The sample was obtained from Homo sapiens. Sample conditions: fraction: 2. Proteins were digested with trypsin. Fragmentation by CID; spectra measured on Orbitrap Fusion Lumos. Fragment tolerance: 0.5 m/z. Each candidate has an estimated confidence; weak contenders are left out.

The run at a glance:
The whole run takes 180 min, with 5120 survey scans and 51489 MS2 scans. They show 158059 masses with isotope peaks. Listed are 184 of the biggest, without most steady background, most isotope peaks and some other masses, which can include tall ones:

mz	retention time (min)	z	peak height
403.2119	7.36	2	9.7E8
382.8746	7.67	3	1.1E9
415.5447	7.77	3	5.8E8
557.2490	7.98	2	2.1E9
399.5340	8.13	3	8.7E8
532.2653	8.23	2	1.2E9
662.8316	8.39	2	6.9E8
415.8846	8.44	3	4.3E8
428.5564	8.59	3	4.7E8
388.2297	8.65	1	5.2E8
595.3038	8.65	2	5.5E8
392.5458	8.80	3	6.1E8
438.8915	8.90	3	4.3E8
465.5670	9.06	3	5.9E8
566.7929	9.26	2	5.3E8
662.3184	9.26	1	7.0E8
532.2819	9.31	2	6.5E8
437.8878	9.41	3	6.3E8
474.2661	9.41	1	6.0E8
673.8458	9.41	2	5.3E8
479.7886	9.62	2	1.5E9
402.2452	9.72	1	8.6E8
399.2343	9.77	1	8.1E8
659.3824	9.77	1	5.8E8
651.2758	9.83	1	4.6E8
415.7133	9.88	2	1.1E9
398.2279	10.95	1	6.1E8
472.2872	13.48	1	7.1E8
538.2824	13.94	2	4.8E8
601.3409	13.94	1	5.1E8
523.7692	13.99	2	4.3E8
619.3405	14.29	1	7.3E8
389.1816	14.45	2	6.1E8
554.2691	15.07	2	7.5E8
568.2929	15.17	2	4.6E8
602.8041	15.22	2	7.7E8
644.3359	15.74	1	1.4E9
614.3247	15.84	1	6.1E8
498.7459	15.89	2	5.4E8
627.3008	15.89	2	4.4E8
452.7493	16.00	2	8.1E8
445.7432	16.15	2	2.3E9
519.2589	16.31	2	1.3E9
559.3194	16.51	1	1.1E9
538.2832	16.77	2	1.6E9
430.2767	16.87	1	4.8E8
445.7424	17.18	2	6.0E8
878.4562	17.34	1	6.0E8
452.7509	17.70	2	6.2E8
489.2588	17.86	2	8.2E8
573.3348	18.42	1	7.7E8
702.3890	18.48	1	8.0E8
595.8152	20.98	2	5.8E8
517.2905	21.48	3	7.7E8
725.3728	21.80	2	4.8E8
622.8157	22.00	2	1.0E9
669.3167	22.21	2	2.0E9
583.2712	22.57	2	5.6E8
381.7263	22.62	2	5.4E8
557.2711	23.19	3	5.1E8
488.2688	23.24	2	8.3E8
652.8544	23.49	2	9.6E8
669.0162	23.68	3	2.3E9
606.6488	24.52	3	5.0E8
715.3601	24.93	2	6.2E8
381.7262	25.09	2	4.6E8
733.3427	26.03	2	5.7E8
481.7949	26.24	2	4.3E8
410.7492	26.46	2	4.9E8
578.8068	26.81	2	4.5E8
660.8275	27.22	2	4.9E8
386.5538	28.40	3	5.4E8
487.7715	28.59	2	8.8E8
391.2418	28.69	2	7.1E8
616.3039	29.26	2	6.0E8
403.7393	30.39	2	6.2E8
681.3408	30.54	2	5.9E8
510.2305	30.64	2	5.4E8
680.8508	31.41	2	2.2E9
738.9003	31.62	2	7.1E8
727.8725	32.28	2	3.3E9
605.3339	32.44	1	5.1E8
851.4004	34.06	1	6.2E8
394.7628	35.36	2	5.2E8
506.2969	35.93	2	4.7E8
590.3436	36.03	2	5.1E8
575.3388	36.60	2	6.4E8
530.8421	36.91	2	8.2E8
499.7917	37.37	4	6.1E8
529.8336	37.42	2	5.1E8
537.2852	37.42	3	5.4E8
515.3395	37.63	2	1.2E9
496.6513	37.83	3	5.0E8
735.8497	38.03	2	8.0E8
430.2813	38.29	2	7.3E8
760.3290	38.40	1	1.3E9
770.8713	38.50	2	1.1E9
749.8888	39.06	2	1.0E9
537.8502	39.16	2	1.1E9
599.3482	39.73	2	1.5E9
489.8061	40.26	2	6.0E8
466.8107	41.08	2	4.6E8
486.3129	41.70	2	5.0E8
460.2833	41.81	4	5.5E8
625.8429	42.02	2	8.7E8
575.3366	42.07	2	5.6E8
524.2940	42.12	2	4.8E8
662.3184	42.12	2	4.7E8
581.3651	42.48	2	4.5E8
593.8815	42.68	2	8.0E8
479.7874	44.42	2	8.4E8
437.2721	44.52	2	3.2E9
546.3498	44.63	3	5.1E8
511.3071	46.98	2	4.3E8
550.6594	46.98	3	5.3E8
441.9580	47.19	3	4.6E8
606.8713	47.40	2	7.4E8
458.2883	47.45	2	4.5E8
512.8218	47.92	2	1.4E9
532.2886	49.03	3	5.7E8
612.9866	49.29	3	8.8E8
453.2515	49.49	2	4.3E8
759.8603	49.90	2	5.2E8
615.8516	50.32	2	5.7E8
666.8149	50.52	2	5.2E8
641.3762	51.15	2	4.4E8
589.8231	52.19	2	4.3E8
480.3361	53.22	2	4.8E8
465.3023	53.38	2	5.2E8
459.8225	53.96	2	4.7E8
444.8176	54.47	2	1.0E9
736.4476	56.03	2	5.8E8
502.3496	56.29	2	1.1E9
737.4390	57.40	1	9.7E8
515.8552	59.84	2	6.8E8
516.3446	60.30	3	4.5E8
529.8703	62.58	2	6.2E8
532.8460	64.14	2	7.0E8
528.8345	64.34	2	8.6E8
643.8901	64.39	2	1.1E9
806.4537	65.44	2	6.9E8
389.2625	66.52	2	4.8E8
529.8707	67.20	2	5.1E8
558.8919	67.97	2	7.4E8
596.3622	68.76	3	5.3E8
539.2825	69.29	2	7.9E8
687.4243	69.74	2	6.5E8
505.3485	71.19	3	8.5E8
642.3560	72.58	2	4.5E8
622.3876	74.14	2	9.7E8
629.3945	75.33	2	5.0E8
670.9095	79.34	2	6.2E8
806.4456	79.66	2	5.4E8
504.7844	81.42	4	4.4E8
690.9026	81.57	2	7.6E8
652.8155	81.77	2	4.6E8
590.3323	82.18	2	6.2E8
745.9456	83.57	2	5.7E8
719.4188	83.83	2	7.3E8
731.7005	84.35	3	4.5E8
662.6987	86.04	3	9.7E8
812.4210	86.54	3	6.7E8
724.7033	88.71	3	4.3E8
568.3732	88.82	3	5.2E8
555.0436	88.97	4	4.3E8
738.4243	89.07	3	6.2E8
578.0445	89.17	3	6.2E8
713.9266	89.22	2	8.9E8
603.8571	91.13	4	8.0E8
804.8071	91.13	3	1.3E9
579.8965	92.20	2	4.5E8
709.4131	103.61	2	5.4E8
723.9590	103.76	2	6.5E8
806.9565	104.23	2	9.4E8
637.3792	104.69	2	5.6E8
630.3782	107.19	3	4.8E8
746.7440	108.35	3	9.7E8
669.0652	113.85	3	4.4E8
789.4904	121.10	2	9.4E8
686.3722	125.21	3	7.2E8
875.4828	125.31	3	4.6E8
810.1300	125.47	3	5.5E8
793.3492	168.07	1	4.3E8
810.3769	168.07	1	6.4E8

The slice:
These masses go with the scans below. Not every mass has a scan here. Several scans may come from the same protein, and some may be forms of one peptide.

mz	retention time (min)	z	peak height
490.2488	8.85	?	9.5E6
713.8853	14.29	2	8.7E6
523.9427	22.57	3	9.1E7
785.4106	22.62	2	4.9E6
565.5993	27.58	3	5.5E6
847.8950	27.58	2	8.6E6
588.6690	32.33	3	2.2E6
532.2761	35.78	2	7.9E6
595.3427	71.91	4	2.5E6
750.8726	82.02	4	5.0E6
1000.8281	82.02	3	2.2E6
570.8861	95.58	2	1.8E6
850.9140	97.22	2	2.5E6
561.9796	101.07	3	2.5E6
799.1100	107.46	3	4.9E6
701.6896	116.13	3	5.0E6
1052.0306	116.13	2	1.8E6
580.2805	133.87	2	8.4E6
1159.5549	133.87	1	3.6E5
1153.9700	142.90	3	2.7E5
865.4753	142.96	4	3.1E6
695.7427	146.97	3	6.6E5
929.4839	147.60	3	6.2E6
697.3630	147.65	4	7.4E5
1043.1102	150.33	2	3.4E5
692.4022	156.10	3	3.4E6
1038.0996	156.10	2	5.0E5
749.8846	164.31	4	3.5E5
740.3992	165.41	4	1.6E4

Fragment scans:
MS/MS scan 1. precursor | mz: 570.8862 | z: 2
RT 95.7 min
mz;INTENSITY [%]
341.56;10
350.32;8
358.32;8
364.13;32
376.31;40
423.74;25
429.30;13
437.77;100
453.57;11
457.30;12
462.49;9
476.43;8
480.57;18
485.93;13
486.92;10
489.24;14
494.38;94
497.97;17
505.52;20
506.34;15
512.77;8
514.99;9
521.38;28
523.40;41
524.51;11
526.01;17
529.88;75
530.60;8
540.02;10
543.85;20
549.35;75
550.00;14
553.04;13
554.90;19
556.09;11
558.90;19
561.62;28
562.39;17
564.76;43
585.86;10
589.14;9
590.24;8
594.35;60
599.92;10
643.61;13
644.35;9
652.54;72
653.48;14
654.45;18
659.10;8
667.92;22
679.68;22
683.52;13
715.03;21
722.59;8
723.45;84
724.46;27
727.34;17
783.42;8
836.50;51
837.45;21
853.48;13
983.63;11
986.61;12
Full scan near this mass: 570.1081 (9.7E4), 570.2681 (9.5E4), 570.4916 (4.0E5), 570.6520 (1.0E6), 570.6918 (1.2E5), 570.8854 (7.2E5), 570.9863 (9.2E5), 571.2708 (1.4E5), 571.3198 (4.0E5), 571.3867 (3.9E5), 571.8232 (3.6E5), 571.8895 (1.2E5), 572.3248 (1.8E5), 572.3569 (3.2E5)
Hits:
* (tmt)-QVLILGLR (probable, 90%)
Ions assigned: 358.32: b1, 429.30: a2, 457.30: b2, 683.52: b4, 783.42: y7, 853.48: b6

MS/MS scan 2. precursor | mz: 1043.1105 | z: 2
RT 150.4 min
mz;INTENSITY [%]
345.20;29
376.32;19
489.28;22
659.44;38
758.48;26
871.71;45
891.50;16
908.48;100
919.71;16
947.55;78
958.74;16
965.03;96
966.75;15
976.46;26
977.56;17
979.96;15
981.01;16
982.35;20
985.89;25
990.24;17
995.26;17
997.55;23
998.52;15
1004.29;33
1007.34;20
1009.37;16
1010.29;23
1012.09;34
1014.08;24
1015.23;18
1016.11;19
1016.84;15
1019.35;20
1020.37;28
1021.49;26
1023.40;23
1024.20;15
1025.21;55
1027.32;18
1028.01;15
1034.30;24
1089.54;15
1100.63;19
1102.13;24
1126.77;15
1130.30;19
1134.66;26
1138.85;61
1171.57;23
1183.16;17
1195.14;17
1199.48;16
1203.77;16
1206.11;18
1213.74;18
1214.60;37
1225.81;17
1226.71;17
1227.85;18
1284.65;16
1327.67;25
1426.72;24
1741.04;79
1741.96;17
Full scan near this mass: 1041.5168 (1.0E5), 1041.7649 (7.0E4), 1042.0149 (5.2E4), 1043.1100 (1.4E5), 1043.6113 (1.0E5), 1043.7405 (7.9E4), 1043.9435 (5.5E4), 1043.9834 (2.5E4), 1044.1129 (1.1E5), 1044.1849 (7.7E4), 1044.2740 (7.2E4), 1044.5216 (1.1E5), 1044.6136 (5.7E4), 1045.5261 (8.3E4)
Hits:
* (tmt)-N(deam)AGNC(cam)LSPAVIVGLLK(tmt) (likely, 80%)
* (tmt)-NAGN(deam)C(cam)LSPAVIVGLLK(tmt) (unlikely, 15%)
The peaks do not settle the modification site.
Ions assigned for the leading candidate: 345.20: b1, 376.32: y1, 489.28: y2, 659.44: y4, 758.48: y5, 871.71: y6, 947.55: b7, 1034.30: prec-H2O^2+, 1138.85: y9, 1214.60: b10, 1225.81: y10, 1226.71: y10 13C, 1327.67: b11, 1426.72: b12, 1741.04: y15, 1741.96: y15 13C

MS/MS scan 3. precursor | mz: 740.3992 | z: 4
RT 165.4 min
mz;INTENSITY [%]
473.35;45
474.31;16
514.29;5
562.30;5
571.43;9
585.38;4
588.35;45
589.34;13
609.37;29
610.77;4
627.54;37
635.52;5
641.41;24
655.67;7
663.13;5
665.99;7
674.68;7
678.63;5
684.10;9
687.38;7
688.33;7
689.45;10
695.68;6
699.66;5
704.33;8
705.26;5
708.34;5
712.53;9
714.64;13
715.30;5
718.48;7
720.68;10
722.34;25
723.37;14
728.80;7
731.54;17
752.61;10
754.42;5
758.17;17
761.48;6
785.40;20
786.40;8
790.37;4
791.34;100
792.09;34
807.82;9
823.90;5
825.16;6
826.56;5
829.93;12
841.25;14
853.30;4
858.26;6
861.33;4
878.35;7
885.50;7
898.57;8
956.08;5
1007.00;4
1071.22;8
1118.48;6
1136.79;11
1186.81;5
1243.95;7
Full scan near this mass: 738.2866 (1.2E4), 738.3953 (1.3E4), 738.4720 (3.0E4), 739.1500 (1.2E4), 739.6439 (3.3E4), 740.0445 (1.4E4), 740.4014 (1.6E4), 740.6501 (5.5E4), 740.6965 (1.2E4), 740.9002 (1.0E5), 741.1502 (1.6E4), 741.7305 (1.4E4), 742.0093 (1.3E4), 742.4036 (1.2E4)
Hits:
* (tmt)-ELEALIQNLDNVVEDSM(ox)LVDPK(tmt) (probable, 90%)
Ions assigned: 473.35: y2, 474.31: y2 13C, 588.35: y3, 589.34: y3 13C, 627.54: b9^2+, 687.38: y4, 689.45: y10^2+, 785.40: b5, 786.40: b5 13C, 791.34: b12^2+, 841.25: b13^2+, 898.57: b6, 1071.22: b17-H2O^2+, 1136.79: b18^2+

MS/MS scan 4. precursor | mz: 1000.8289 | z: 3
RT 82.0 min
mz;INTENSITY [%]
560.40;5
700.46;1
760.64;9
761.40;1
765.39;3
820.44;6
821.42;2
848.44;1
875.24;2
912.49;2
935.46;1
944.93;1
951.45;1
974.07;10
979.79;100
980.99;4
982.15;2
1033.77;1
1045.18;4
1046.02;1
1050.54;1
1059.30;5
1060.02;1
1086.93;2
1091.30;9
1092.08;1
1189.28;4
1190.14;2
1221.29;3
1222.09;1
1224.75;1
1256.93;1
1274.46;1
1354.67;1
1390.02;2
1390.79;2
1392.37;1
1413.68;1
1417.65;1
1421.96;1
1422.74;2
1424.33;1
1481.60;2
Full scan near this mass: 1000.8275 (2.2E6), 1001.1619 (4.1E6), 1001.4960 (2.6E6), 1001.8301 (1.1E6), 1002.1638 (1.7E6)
Hits:
* (tmt)-C(cam)VFEM(ox)PNENDK(tmt)LNDMEPSK(tmt) (probable, 90%)
Ions assigned: 560.40: y3, 760.64: y9^2+, 765.39: b4, 820.44: y5, 821.42: y5 13C, 1045.18: y14^2+, 1091.30: b14^2+, 1221.29: b16^2+, 1481.60: b10

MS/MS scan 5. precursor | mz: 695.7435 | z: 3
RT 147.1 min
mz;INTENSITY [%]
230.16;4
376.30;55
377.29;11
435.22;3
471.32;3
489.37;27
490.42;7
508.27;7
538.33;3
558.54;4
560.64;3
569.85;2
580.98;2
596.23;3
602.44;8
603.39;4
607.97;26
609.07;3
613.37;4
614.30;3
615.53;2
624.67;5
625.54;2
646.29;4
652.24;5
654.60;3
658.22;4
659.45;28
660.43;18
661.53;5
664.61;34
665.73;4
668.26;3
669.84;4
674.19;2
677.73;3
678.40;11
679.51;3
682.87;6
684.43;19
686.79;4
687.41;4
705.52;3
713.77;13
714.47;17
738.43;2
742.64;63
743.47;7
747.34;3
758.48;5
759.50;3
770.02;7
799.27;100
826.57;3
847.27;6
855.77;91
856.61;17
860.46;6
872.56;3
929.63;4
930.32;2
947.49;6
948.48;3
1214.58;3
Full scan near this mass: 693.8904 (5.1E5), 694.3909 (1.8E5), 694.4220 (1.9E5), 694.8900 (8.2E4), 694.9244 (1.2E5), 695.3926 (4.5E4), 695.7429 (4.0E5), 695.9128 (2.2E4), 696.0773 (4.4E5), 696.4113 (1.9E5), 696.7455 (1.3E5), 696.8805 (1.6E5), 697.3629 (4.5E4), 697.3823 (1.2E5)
Hits:
* (tmt)-N(deam)AGNC(cam)LSPAVIVGLLK(tmt) (possible, 60%)
* (tmt)-NAGN(deam)C(cam)LSPAVIVGLLK(tmt) (unlikely, 35%)
The peaks do not settle the modification site.
Ions assigned for the leading candidate: 376.30: y1, 377.29: y1 13C, 471.32: y2-H2O, 489.37: y2, 490.42: y2 13C, 569.85: y9^2+, 602.44: y3, 603.39: y3 13C, 607.97: b10^2+, 613.37: y10^2+, 659.45: y4, 664.61: b11^2+, 713.77: b12^2+, 742.64: b13^2+, 747.34: b5, 758.48: y5, 799.27: b14^2+, 855.77: b15^2+, 860.46: b6, 947.49: b7, 948.48: b7 13C, 1214.58: b10

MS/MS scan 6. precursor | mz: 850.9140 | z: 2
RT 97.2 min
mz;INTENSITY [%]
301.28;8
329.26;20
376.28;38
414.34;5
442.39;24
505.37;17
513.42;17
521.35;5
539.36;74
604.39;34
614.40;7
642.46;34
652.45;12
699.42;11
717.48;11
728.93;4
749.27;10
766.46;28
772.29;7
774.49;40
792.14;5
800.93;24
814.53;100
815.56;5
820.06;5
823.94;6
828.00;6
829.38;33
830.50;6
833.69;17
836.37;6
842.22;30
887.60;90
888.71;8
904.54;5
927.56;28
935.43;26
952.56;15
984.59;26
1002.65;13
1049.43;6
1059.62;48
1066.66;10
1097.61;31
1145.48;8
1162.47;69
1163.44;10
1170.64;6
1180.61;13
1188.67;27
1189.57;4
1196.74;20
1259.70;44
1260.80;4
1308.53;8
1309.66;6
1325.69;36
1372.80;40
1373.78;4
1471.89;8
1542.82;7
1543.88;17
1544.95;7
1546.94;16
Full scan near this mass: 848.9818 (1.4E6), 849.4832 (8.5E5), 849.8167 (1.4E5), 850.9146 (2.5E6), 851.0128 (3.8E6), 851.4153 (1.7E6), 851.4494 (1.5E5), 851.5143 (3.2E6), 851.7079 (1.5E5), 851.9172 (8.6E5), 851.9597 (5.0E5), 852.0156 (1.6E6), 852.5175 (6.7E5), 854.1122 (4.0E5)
Hits: unknown

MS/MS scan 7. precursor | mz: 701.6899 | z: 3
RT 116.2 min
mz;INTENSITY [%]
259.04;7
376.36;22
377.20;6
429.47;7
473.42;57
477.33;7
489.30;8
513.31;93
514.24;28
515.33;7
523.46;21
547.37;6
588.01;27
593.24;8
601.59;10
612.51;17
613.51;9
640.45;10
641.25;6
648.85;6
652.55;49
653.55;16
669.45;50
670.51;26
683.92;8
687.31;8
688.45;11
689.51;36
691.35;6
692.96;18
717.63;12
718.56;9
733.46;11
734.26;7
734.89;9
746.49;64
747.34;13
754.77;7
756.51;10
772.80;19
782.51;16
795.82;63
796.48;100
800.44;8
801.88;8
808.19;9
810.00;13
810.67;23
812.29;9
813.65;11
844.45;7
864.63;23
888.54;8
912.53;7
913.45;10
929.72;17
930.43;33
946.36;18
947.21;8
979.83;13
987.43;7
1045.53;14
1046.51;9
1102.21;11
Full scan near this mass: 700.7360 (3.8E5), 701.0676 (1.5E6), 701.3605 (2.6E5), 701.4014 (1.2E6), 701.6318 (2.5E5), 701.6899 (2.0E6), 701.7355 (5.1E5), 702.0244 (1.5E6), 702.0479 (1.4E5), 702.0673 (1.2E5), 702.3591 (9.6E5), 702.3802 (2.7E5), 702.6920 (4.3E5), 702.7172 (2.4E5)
Hits:
* (tmt)-ELGC(cam)WAVEEMGVPVAAR (confident, 99%)
Ions assigned: 513.31: y5, 514.24: y5 13C, 588.01: b8^2+, 612.51: y6, 652.55: b9^2+, 669.45: y7, 670.51: y7 13C, 689.51: b4, 746.49: b11^2+, 795.82: b12^2+, 800.44: y8, 844.45: b13^2+, 912.53: y9-NH3, 929.72: b15^2+ or y9, 946.36: b6, 947.21: b6 13C, 1045.53: b7, 1046.51: b7 13C

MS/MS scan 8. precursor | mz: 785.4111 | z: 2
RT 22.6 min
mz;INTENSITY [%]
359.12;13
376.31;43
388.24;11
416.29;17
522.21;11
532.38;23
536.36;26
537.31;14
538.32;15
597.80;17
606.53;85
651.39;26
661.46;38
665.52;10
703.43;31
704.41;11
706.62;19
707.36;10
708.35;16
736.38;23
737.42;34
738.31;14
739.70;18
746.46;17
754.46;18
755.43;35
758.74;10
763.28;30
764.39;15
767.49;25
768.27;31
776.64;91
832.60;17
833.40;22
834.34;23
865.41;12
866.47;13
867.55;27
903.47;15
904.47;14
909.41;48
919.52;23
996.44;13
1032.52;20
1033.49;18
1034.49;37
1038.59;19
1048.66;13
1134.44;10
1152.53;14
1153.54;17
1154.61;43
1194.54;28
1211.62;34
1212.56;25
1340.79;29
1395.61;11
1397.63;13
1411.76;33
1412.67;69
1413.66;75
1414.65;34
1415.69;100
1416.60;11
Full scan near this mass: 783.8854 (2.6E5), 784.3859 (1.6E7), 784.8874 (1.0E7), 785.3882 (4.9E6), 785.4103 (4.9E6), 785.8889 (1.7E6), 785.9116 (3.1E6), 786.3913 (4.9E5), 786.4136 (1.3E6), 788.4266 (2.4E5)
Hits:
* (tmt)-EYEEEERK(tmt) (confident, 98%)
Ions assigned: 359.12: b1, 376.31: y1, 522.21: b2, 532.38: y2, 606.53: y7^2+, 651.39: b3, 661.46: y3, 776.64: prec-H2O^2+, 909.41: b5, 919.52: y5, 1038.59: b6, 1048.66: y6, 1194.54: b7, 1211.62: y7, 1212.56: y7 13C

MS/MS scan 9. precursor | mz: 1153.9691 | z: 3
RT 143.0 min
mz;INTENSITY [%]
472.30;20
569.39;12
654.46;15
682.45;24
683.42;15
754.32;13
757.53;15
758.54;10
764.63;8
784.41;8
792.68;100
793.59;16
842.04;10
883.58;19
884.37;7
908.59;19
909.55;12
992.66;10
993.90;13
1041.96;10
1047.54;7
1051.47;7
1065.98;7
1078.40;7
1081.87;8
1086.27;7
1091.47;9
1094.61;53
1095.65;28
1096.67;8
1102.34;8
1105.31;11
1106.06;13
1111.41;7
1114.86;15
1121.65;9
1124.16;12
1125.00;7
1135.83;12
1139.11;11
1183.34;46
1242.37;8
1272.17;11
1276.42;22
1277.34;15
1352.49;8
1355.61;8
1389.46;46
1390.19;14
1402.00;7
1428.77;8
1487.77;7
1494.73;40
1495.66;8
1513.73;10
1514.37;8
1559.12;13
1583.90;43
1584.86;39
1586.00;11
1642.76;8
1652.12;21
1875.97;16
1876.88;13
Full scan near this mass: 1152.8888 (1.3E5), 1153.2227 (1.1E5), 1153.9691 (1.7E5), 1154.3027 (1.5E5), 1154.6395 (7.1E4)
Hits:
* (tmt)-LEPIPEWPPLASC(cam)GVPPFQK(tmt)PLTSPSR isolated at M+1 (confident, 99%)
Ions assigned: 472.30: b2, 569.39: b3, 654.46: a4, 682.45: b4, 757.53: y7, 758.54: y7 13C, 792.68: y12^2+, 842.04: y13^2+, 908.59: b6, 909.55: b6 13C, 993.90: y16^2+, 1086.27: y18^2+, 1094.61: b7, 1095.65: b7 13C, 1183.34: y20^2+, 1276.42: y21^2+, 1389.46: y23^2+, 1402.00: b10, 1494.73: y25^2+, 1559.12: y26^2+, 1583.90: y12, 1584.86: y12 13C, 1642.76: b26^2+, 1875.97: b15, 1876.88: b15 13C

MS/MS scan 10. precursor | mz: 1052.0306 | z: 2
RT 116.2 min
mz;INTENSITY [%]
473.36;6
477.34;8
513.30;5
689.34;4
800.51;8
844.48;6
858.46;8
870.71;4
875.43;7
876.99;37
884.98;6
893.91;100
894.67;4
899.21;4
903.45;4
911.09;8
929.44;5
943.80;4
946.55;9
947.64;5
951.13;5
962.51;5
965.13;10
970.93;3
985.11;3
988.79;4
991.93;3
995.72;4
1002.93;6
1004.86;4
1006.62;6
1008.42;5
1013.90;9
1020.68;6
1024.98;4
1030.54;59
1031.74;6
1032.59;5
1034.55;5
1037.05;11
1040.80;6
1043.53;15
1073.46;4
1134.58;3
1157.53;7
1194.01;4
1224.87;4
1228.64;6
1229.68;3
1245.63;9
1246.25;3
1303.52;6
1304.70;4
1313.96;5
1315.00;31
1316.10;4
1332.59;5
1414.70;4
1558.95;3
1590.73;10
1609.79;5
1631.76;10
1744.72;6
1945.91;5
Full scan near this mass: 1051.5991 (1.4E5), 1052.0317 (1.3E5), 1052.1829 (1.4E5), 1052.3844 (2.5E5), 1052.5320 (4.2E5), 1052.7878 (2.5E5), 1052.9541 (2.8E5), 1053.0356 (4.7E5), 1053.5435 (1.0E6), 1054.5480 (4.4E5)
Same neutral mass as scan 7, in a different charge state and at about the same time. Shared peaks include scan 7's b4, b6, y5 and y8.
Hits:
* (tmt)-ELGC(cam)WAVEEMGVPVAAR (confident, 99%)
Ions assigned: 513.30: y5, 689.34: b4, 800.51: y8, 875.43: b5, 929.44: y9, 946.55: b6, 947.64: b6 13C, 1228.64: y12, 1229.68: y12 13C, 1303.52: b9, 1304.70: b9 13C, 1414.70: y13, 1590.73: b12, 1631.76: y15

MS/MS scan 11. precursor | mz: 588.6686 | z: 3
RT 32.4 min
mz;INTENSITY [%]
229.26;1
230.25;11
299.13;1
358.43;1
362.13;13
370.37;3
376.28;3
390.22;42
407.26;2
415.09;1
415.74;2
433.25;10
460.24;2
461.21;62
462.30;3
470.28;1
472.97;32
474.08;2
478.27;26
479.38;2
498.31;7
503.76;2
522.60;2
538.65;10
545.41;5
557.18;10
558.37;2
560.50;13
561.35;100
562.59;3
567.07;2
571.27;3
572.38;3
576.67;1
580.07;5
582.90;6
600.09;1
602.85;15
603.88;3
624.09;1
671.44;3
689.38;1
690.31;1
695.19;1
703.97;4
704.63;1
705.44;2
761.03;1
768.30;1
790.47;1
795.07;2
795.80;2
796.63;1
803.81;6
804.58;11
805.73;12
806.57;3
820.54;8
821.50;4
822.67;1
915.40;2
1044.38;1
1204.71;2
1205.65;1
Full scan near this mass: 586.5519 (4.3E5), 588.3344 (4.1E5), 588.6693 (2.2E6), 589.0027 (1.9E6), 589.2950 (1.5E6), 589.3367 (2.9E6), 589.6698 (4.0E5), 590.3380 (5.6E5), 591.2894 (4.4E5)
Hits:
* (tmt)-QK(tmt)NDMEPSK(tmt) (confident, 99%)
Ions assigned: 376.28: y1, 472.97: b4^2+, 538.65: b5^2+, 560.50: y3, 582.90: prec-H2O^3+, 602.85: b6^2+, 671.44: y4-H2O, 703.97: y8^2+, 820.54: y5, 821.50: y5 13C

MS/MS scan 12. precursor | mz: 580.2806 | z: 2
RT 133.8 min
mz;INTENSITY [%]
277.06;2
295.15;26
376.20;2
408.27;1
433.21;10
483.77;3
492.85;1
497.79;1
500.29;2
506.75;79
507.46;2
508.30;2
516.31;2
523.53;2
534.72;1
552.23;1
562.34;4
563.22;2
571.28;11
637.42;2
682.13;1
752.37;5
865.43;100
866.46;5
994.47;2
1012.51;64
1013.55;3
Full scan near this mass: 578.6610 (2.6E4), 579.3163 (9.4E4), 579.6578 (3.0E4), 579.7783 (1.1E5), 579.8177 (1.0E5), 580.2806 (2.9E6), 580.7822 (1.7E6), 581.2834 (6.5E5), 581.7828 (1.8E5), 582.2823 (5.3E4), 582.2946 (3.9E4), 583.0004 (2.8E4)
Hits:
* (tmt)-MFEDLFE (confident, 99%)
Ions assigned: 277.06: y2-H2O, 295.15: y2, 408.27: y3, 571.28: prec-H2O^2+, 752.37: b4, 865.43: b5, 866.46: b5 13C, 994.47: b6-H2O, 1012.51: b6, 1013.55: b6 13C

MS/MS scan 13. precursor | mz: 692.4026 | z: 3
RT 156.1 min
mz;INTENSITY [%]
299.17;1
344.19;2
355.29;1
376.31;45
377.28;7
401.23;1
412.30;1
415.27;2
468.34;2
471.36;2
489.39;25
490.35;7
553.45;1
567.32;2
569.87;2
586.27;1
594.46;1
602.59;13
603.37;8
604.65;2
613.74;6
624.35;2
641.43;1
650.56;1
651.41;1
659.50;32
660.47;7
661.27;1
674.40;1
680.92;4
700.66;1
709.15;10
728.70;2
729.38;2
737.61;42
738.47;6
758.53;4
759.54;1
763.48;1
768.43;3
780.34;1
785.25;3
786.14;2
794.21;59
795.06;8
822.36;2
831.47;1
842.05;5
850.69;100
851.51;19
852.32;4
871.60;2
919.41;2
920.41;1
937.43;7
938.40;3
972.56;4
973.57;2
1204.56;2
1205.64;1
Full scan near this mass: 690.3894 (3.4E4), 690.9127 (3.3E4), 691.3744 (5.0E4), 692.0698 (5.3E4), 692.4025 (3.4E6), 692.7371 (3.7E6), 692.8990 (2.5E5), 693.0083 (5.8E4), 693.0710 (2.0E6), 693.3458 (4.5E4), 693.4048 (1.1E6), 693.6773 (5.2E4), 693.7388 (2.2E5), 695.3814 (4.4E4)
Hits:
* (tmt)-NAGNC(triox)LSPAVIVGLLK(tmt) (likely, 80%)
Ions assigned: 376.31: y1, 377.28: y1 13C, 489.39: y2, 490.35: y2 13C, 602.59: y3, 659.50: y4, 660.47: y4 13C, 709.15: b12^2+, 737.61: b13^2+, 758.53: y5, 759.54: y5 13C, 794.21: b14^2+, 850.69: b15^2+, 919.41: b7-H2O, 920.41: b7-H2O 13C, 937.43: b7, 938.40: b7 13C

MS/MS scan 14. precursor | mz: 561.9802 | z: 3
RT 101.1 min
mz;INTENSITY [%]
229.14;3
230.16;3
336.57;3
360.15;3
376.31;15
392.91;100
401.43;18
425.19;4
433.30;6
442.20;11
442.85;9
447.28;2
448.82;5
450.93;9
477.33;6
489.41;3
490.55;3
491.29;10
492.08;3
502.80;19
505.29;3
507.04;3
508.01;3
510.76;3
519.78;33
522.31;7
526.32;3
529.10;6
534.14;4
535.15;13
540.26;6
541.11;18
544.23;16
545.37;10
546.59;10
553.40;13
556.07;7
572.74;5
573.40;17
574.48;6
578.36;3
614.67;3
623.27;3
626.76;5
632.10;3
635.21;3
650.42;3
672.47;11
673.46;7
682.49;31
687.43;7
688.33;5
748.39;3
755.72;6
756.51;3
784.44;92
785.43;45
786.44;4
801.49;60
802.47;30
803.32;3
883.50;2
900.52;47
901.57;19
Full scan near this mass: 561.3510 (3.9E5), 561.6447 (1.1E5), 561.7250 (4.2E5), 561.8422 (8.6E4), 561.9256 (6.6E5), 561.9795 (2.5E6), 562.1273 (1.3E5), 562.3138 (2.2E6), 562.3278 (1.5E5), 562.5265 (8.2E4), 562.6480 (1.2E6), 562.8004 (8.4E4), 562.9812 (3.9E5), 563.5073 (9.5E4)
Hits:
* (tmt)-TIEVEVPFDLHR (confident, 99%)
Ions assigned: 392.91: y6^2+, 401.43: b5^2+, 425.19: y3, 450.93: b6^2+, 522.31: y4-H2O, 540.26: y4, 573.40: b3, 574.48: b3 13C, 672.47: b4, 687.43: y5, 784.44: y6, 785.43: y6 13C, 801.49: b5, 802.47: b5 13C, 883.50: y7, 900.52: b6, 901.57: b6 13C

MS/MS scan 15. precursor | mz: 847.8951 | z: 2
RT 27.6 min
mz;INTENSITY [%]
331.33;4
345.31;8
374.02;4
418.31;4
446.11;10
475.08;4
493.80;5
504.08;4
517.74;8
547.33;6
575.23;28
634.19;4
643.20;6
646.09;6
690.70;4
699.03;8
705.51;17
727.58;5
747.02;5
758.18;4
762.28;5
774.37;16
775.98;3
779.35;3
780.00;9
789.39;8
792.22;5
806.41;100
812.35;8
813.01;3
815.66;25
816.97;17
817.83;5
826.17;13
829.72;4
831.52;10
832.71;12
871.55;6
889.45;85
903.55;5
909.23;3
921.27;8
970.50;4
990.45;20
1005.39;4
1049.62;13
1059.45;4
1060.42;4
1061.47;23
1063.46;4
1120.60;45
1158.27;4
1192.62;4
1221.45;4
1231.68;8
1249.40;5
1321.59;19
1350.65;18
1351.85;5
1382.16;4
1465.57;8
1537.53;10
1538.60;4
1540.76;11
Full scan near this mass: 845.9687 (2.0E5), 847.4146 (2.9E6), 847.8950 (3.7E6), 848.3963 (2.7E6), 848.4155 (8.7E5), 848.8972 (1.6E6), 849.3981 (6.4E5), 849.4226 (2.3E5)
Hits:
* (tmt)-DTEAQDTAMEQAR (confident, 99%)
Ions assigned: 345.31: b1, 418.31: a2, 446.11: b2, 547.33: a3, 575.23: b3, 634.19: y5, 705.51: y6, 774.37: b5, 789.39: y7-NH3, 806.41: y7, 871.55: b6-H2O, 889.45: b6, 903.55: y8-H2O, 990.45: b7, 1049.62: y9, 1061.47: b8, 1120.60: y10, 1192.62: b9, 1231.68: y11-H2O, 1321.59: b10, 1350.65: y12

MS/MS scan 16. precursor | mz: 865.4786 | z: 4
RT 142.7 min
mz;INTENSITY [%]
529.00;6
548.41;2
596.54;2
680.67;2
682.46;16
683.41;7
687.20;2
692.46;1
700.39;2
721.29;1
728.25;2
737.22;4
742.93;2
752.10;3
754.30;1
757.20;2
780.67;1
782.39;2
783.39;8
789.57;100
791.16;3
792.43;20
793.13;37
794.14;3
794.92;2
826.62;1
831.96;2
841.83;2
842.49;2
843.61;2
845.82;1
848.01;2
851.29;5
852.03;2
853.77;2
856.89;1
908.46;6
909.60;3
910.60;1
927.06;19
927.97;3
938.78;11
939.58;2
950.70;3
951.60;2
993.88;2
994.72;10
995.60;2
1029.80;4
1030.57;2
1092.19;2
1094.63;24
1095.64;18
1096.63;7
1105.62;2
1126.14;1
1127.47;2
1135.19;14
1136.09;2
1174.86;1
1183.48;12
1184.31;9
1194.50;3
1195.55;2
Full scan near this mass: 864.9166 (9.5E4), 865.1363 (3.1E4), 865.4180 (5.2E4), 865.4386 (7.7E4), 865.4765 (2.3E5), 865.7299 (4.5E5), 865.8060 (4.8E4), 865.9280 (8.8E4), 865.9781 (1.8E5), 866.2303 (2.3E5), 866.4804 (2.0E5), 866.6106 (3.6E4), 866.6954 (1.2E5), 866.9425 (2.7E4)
Hits:
* (tmt)-LEPIPEWPPLASC(cam)GVPPFQK(tmt)PLTSPSR (probable, 90%)
Ions assigned: 682.46: b4, 683.41: b4 13C, 789.57: y20^3+, 792.43: y12^2+, 908.46: b6, 909.60: b6 13C, 938.78: b15^2+, 950.70: y15^2+, 1029.80: y17^2+, 1094.63: b7, 1095.64: b7 13C, 1183.48: y20^2+

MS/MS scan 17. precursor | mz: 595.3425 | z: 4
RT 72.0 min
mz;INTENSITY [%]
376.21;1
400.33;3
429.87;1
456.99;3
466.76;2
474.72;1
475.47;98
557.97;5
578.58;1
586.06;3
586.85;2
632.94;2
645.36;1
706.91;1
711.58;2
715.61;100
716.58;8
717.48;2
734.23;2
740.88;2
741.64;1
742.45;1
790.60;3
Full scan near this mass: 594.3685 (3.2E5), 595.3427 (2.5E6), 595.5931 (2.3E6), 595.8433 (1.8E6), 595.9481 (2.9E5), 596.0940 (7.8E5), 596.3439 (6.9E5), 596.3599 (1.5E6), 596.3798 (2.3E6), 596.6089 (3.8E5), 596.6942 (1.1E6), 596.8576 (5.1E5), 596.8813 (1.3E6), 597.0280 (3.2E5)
Hits:
* (tmt)-K(tmt)VLISDSLDPC(cam)C(cam)RK(tmt) (probable, 90%)
Ions assigned: 400.33: b3^2+, 456.99: b4^2+, 475.47: y5^2+, 557.97: b6^2+, 715.61: b9^2+, 790.60: y11^2+

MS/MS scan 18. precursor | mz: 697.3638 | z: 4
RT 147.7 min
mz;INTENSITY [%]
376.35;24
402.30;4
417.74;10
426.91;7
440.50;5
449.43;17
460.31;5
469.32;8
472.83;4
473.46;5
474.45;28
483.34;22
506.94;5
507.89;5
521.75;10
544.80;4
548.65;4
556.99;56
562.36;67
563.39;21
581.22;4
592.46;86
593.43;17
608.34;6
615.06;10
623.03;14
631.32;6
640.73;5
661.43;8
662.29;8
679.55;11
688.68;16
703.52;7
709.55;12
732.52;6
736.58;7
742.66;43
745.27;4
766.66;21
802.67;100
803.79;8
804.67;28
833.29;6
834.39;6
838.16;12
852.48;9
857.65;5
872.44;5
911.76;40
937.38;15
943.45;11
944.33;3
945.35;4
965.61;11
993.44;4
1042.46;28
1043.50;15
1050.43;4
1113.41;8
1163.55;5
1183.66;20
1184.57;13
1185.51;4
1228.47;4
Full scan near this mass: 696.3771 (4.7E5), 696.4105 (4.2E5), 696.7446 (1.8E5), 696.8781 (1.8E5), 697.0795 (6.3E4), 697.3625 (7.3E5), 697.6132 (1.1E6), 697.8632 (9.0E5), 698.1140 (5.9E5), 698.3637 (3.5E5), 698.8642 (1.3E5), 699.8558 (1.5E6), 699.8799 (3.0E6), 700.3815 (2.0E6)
Hits:
* (tmt)-FM(ox)VQTIFAPPNTSDMEAVWK(tmt) (probable, 90%)
Ions assigned: 376.35: y1, 483.34: b6^2+, 556.99: b7^2+, 562.36: y2, 563.39: y2 13C, 592.46: b8^2+, 661.43: y3, 732.52: y4, 802.67: y12^2+, 838.16: y13^2+, 852.48: b5, 911.76: y14^2+, 965.61: b6, 1183.66: b8, 1184.57: b8 13C

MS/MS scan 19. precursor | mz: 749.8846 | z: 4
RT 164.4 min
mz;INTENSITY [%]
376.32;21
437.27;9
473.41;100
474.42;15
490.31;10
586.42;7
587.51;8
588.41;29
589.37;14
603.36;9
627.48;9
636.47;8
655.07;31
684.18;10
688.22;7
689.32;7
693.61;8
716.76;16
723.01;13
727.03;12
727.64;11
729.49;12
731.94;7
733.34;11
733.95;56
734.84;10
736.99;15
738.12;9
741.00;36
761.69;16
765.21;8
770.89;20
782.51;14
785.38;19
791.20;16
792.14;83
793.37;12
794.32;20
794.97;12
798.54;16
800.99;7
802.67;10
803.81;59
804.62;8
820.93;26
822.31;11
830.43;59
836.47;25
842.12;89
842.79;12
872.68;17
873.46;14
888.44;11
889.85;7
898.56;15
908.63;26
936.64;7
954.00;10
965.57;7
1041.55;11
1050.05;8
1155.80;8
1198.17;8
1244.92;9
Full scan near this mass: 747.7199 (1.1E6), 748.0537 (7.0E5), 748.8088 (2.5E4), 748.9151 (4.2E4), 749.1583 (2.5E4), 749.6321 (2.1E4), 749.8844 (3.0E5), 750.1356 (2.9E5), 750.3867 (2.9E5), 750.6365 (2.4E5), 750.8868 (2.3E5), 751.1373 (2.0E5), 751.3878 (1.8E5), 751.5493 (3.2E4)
Hits:
* (tmt)-ELEALIQNLDNVVEDSM(ox)LVDPK(tmt), carrying a calcium ion in place of two protons (+37.947 Da) at an undetermined site (possible, 40%)
Ions assigned: 376.32: y1, 473.41: y2, 474.42: y2 13C, 588.41: y3, 589.37: y3 13C, 782.51: y5-H2O or b12-H2O^2+, 785.38: b5, 872.68: y13^2+, 898.56: b6, 1050.05: y16^2+, 1155.80: b18^2+

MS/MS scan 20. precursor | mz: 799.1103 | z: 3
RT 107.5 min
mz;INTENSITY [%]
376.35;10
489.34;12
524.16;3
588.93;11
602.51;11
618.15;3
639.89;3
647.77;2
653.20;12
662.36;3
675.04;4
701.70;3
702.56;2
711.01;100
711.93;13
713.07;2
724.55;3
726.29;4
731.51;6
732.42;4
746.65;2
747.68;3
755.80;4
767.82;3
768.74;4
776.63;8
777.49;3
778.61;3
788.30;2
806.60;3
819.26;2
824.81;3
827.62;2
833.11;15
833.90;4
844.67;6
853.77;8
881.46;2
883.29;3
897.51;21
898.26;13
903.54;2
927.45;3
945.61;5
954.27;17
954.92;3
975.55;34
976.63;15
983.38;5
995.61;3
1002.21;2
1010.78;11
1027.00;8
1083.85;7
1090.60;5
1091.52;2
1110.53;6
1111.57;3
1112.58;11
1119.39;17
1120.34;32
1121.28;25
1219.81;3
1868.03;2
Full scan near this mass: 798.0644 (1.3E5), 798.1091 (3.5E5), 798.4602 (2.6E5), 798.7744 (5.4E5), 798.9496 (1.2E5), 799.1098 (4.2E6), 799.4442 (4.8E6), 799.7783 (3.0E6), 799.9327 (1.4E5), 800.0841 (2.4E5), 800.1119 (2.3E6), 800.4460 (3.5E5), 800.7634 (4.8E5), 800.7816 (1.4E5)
Hits:
* (tmt)-NSC(cam)VK(tmt)EEDMLELLK(tmt) (confident, 99%)
Ions assigned: 376.35: y1, 489.34: y2, 588.93: b6^2+, 602.51: y3, 653.20: b7^2+, 662.36: a4, 675.04: y9^2+, 711.01: b8^2+, 731.51: y4, 732.42: y4 13C, 776.63: b9^2+, 827.62: y5-NH3, 833.11: b10^2+, 853.77: y10^2+, 897.51: b11^2+, 954.27: b12^2+, 975.55: y6, 976.63: y6 13C, 983.38: y12^2+, 1010.78: b13^2+, 1027.00: y13^2+, 1090.60: y7, 1091.52: y7 13C, 1219.81: y8

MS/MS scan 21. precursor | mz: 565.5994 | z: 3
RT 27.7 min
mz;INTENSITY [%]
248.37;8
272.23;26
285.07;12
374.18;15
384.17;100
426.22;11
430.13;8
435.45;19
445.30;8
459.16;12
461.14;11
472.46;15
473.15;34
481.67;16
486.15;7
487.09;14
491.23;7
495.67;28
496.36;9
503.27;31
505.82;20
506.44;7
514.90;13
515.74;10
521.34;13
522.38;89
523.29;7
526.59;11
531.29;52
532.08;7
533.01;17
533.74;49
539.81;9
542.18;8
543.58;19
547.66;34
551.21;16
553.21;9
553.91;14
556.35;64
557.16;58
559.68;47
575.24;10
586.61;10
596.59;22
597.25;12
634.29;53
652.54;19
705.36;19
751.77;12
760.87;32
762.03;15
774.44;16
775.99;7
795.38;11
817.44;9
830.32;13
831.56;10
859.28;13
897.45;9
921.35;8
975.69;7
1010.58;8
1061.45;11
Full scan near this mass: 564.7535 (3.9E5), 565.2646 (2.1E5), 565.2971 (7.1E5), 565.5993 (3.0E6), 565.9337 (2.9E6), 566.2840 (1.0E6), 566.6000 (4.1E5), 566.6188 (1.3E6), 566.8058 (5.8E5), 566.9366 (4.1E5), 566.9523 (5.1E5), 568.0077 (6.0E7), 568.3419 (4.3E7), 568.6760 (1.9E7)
Same neutral mass as scan 15, at another charge and at about the same time. The peaks in common include that scan's b3, b5, b8, y5 and y6.
Hits:
* (tmt)-DTEAQDTAMEQAR (confident, 99%)
Ions assigned: 374.18: y3, 445.30: b6^2+, 461.14: y8^2+, 486.15: y4-NH3, 495.67: b7^2+, 503.27: y4, 522.38: b8-H2O^2+, 531.29: b8^2+, 559.68: prec-H2O^3+, 575.24: b3, 597.25: b9^2+, 634.29: y5, 652.54: b10-H2O^2+, 705.36: y6, 760.87: b12^2+, 774.44: b5, 921.35: y8, 1061.45: b8

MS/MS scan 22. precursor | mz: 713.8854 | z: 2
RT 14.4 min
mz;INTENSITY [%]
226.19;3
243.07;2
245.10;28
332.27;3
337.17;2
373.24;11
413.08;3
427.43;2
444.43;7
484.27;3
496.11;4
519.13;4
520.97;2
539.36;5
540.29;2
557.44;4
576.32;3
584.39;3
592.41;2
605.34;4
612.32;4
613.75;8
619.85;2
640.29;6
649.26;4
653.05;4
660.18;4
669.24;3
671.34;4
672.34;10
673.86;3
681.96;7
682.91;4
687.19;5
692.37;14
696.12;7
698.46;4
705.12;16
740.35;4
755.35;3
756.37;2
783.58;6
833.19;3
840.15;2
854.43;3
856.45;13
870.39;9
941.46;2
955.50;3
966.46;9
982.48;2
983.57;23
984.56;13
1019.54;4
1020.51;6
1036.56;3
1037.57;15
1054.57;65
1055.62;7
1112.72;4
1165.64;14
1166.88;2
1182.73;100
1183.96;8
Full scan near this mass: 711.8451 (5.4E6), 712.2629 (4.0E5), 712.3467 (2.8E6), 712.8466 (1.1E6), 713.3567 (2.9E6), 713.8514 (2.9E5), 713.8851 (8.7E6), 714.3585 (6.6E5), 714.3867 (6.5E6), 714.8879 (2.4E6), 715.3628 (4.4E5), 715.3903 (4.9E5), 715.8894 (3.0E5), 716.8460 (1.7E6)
Hits: none found

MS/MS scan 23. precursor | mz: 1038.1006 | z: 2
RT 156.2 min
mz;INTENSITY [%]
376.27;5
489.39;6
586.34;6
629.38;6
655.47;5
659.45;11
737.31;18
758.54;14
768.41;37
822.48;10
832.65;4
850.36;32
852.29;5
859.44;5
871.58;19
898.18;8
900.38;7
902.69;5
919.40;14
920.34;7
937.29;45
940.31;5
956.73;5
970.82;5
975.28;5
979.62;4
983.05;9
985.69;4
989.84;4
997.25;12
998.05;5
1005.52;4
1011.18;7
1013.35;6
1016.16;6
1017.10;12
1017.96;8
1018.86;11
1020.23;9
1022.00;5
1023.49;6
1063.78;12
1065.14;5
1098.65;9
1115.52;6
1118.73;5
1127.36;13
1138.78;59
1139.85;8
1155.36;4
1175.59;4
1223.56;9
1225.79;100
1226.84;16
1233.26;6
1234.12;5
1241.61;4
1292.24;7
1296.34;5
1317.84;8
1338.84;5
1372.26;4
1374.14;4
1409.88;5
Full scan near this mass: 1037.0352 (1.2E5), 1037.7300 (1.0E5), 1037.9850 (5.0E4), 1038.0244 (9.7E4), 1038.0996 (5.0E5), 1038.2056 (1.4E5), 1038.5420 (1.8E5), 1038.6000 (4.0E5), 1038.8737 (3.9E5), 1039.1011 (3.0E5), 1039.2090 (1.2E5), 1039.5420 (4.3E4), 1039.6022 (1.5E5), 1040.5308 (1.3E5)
Hits:
* (tmt)-NAGNC(triox)LSPAVIVGLLK(tmt) (probable, 90%)
Ions assigned: 376.27: y1, 489.39: y2, 586.34: b4, 659.45: y4, 737.31: b5, 758.54: y5, 850.36: b6, 871.58: y6, 919.40: b7-H2O, 937.29: b7, 970.82: y7, 1138.78: y9, 1139.85: y9 13C, 1225.79: y10, 1226.84: y10 13C, 1338.84: y11

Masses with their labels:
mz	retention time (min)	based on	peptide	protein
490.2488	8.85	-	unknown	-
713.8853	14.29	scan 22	unknown	-
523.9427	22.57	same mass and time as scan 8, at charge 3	(tmt)-EYEEEERK(tmt)	CDC37
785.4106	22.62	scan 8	(tmt)-EYEEEERK(tmt)	CDC37
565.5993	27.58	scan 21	(tmt)-DTEAQDTAMEQAR	HAUS5
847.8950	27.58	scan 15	(tmt)-DTEAQDTAMEQAR	HAUS5
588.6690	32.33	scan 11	(tmt)-QK(tmt)NDMEPSK(tmt)	a variant or close relative of VAPA
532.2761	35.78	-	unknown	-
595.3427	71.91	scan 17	(tmt)-K(tmt)VLISDSLDPC(cam)C(cam)RK(tmt)	PHGDH
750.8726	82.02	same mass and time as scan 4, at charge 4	(tmt)-C(cam)VFEM(ox)PNENDK(tmt)LNDMEPSK(tmt)	VAPA
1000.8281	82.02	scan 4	(tmt)-C(cam)VFEM(ox)PNENDK(tmt)LNDMEPSK(tmt)	VAPA
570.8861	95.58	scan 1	(tmt)-QVLILGLR	HAUS5
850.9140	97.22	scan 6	unknown	-
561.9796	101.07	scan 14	(tmt)-TIEVEVPFDLHR	HDLBP
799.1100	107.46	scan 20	(tmt)-NSC(cam)VK(tmt)EEDMLELLK(tmt)	GTF2E1
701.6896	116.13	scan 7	(tmt)-ELGC(cam)WAVEEMGVPVAAR	HAUS5
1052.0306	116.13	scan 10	(tmt)-ELGC(cam)WAVEEMGVPVAAR	HAUS5
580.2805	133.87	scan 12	(tmt)-MFEDLFE	GTF2E1
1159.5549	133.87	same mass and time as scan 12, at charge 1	(tmt)-MFEDLFE	GTF2E1
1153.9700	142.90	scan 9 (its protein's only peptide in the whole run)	(tmt)-LEPIPEWPPLASC(cam)GVPPFQK(tmt)PLTSPSR isolated at M+1	DCAF16 (rests on one peptide)
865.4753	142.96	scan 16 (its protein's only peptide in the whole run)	(tmt)-LEPIPEWPPLASC(cam)GVPPFQK(tmt)PLTSPSR	DCAF16 (rests on one peptide)
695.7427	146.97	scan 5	(tmt)-N(deam)AGNC(cam)LSPAVIVGLLK(tmt) (site uncertain)	PHGDH
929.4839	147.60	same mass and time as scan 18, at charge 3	(tmt)-FM(ox)VQTIFAPPNTSDMEAVWK(tmt)	VAPA
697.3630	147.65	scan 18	(tmt)-FM(ox)VQTIFAPPNTSDMEAVWK(tmt)	VAPA
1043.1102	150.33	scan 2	(tmt)-N(deam)AGNC(cam)LSPAVIVGLLK(tmt) (site uncertain)	PHGDH
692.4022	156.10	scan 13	(tmt)-NAGNC(triox)LSPAVIVGLLK(tmt) (uncertain)	PHGDH, if the peptide is right
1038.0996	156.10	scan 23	(tmt)-NAGNC(triox)LSPAVIVGLLK(tmt)	PHGDH
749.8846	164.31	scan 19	(tmt)-ELEALIQNLDNVVEDSM(ox)LVDPK(tmt) and a calcium ion in place of two protons (+37.947 Da), position not fixed by the fragments (only a guess)	HDLBP, if the peptide is right
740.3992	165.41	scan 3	(tmt)-ELEALIQNLDNVVEDSM(ox)LVDPK(tmt)	HDLBP

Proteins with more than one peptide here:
- Scans 1, 7, 10, 15 and 21: 3 peptides of HAUS augmin-like complex subunit 5 (HAUS5, O94927). These scans cover residues 9-25, 104-116 and 340-347 of its 633 residues.
- Scans 2, 5, 17 and 23: 2 peptides of D-3-phosphoglycerate dehydrogenase (PHGDH, O43175). These scans cover residues 8-21 and 365-380 of its 533 residues. Scan 13 may belong here too.
- Scans 3 and 14: 2 peptides of Vigilin (HDLBP, Q00341). These scans cover residues 789-810 and 974-985 of its 1268 residues. Scan 19 may belong here too.
- Scans 4, 11 and 18: 3 peptides of Vesicle-associated membrane protein-associated protein A (VAPA, Q9P0L0) or of its close relatives.
- Scans 12 and 20: 2 peptides of General transcription factor IIE subunit 1 (GTF2E1, P29083). These scans cover residues 40-53 and 433-439 of its 439 residues.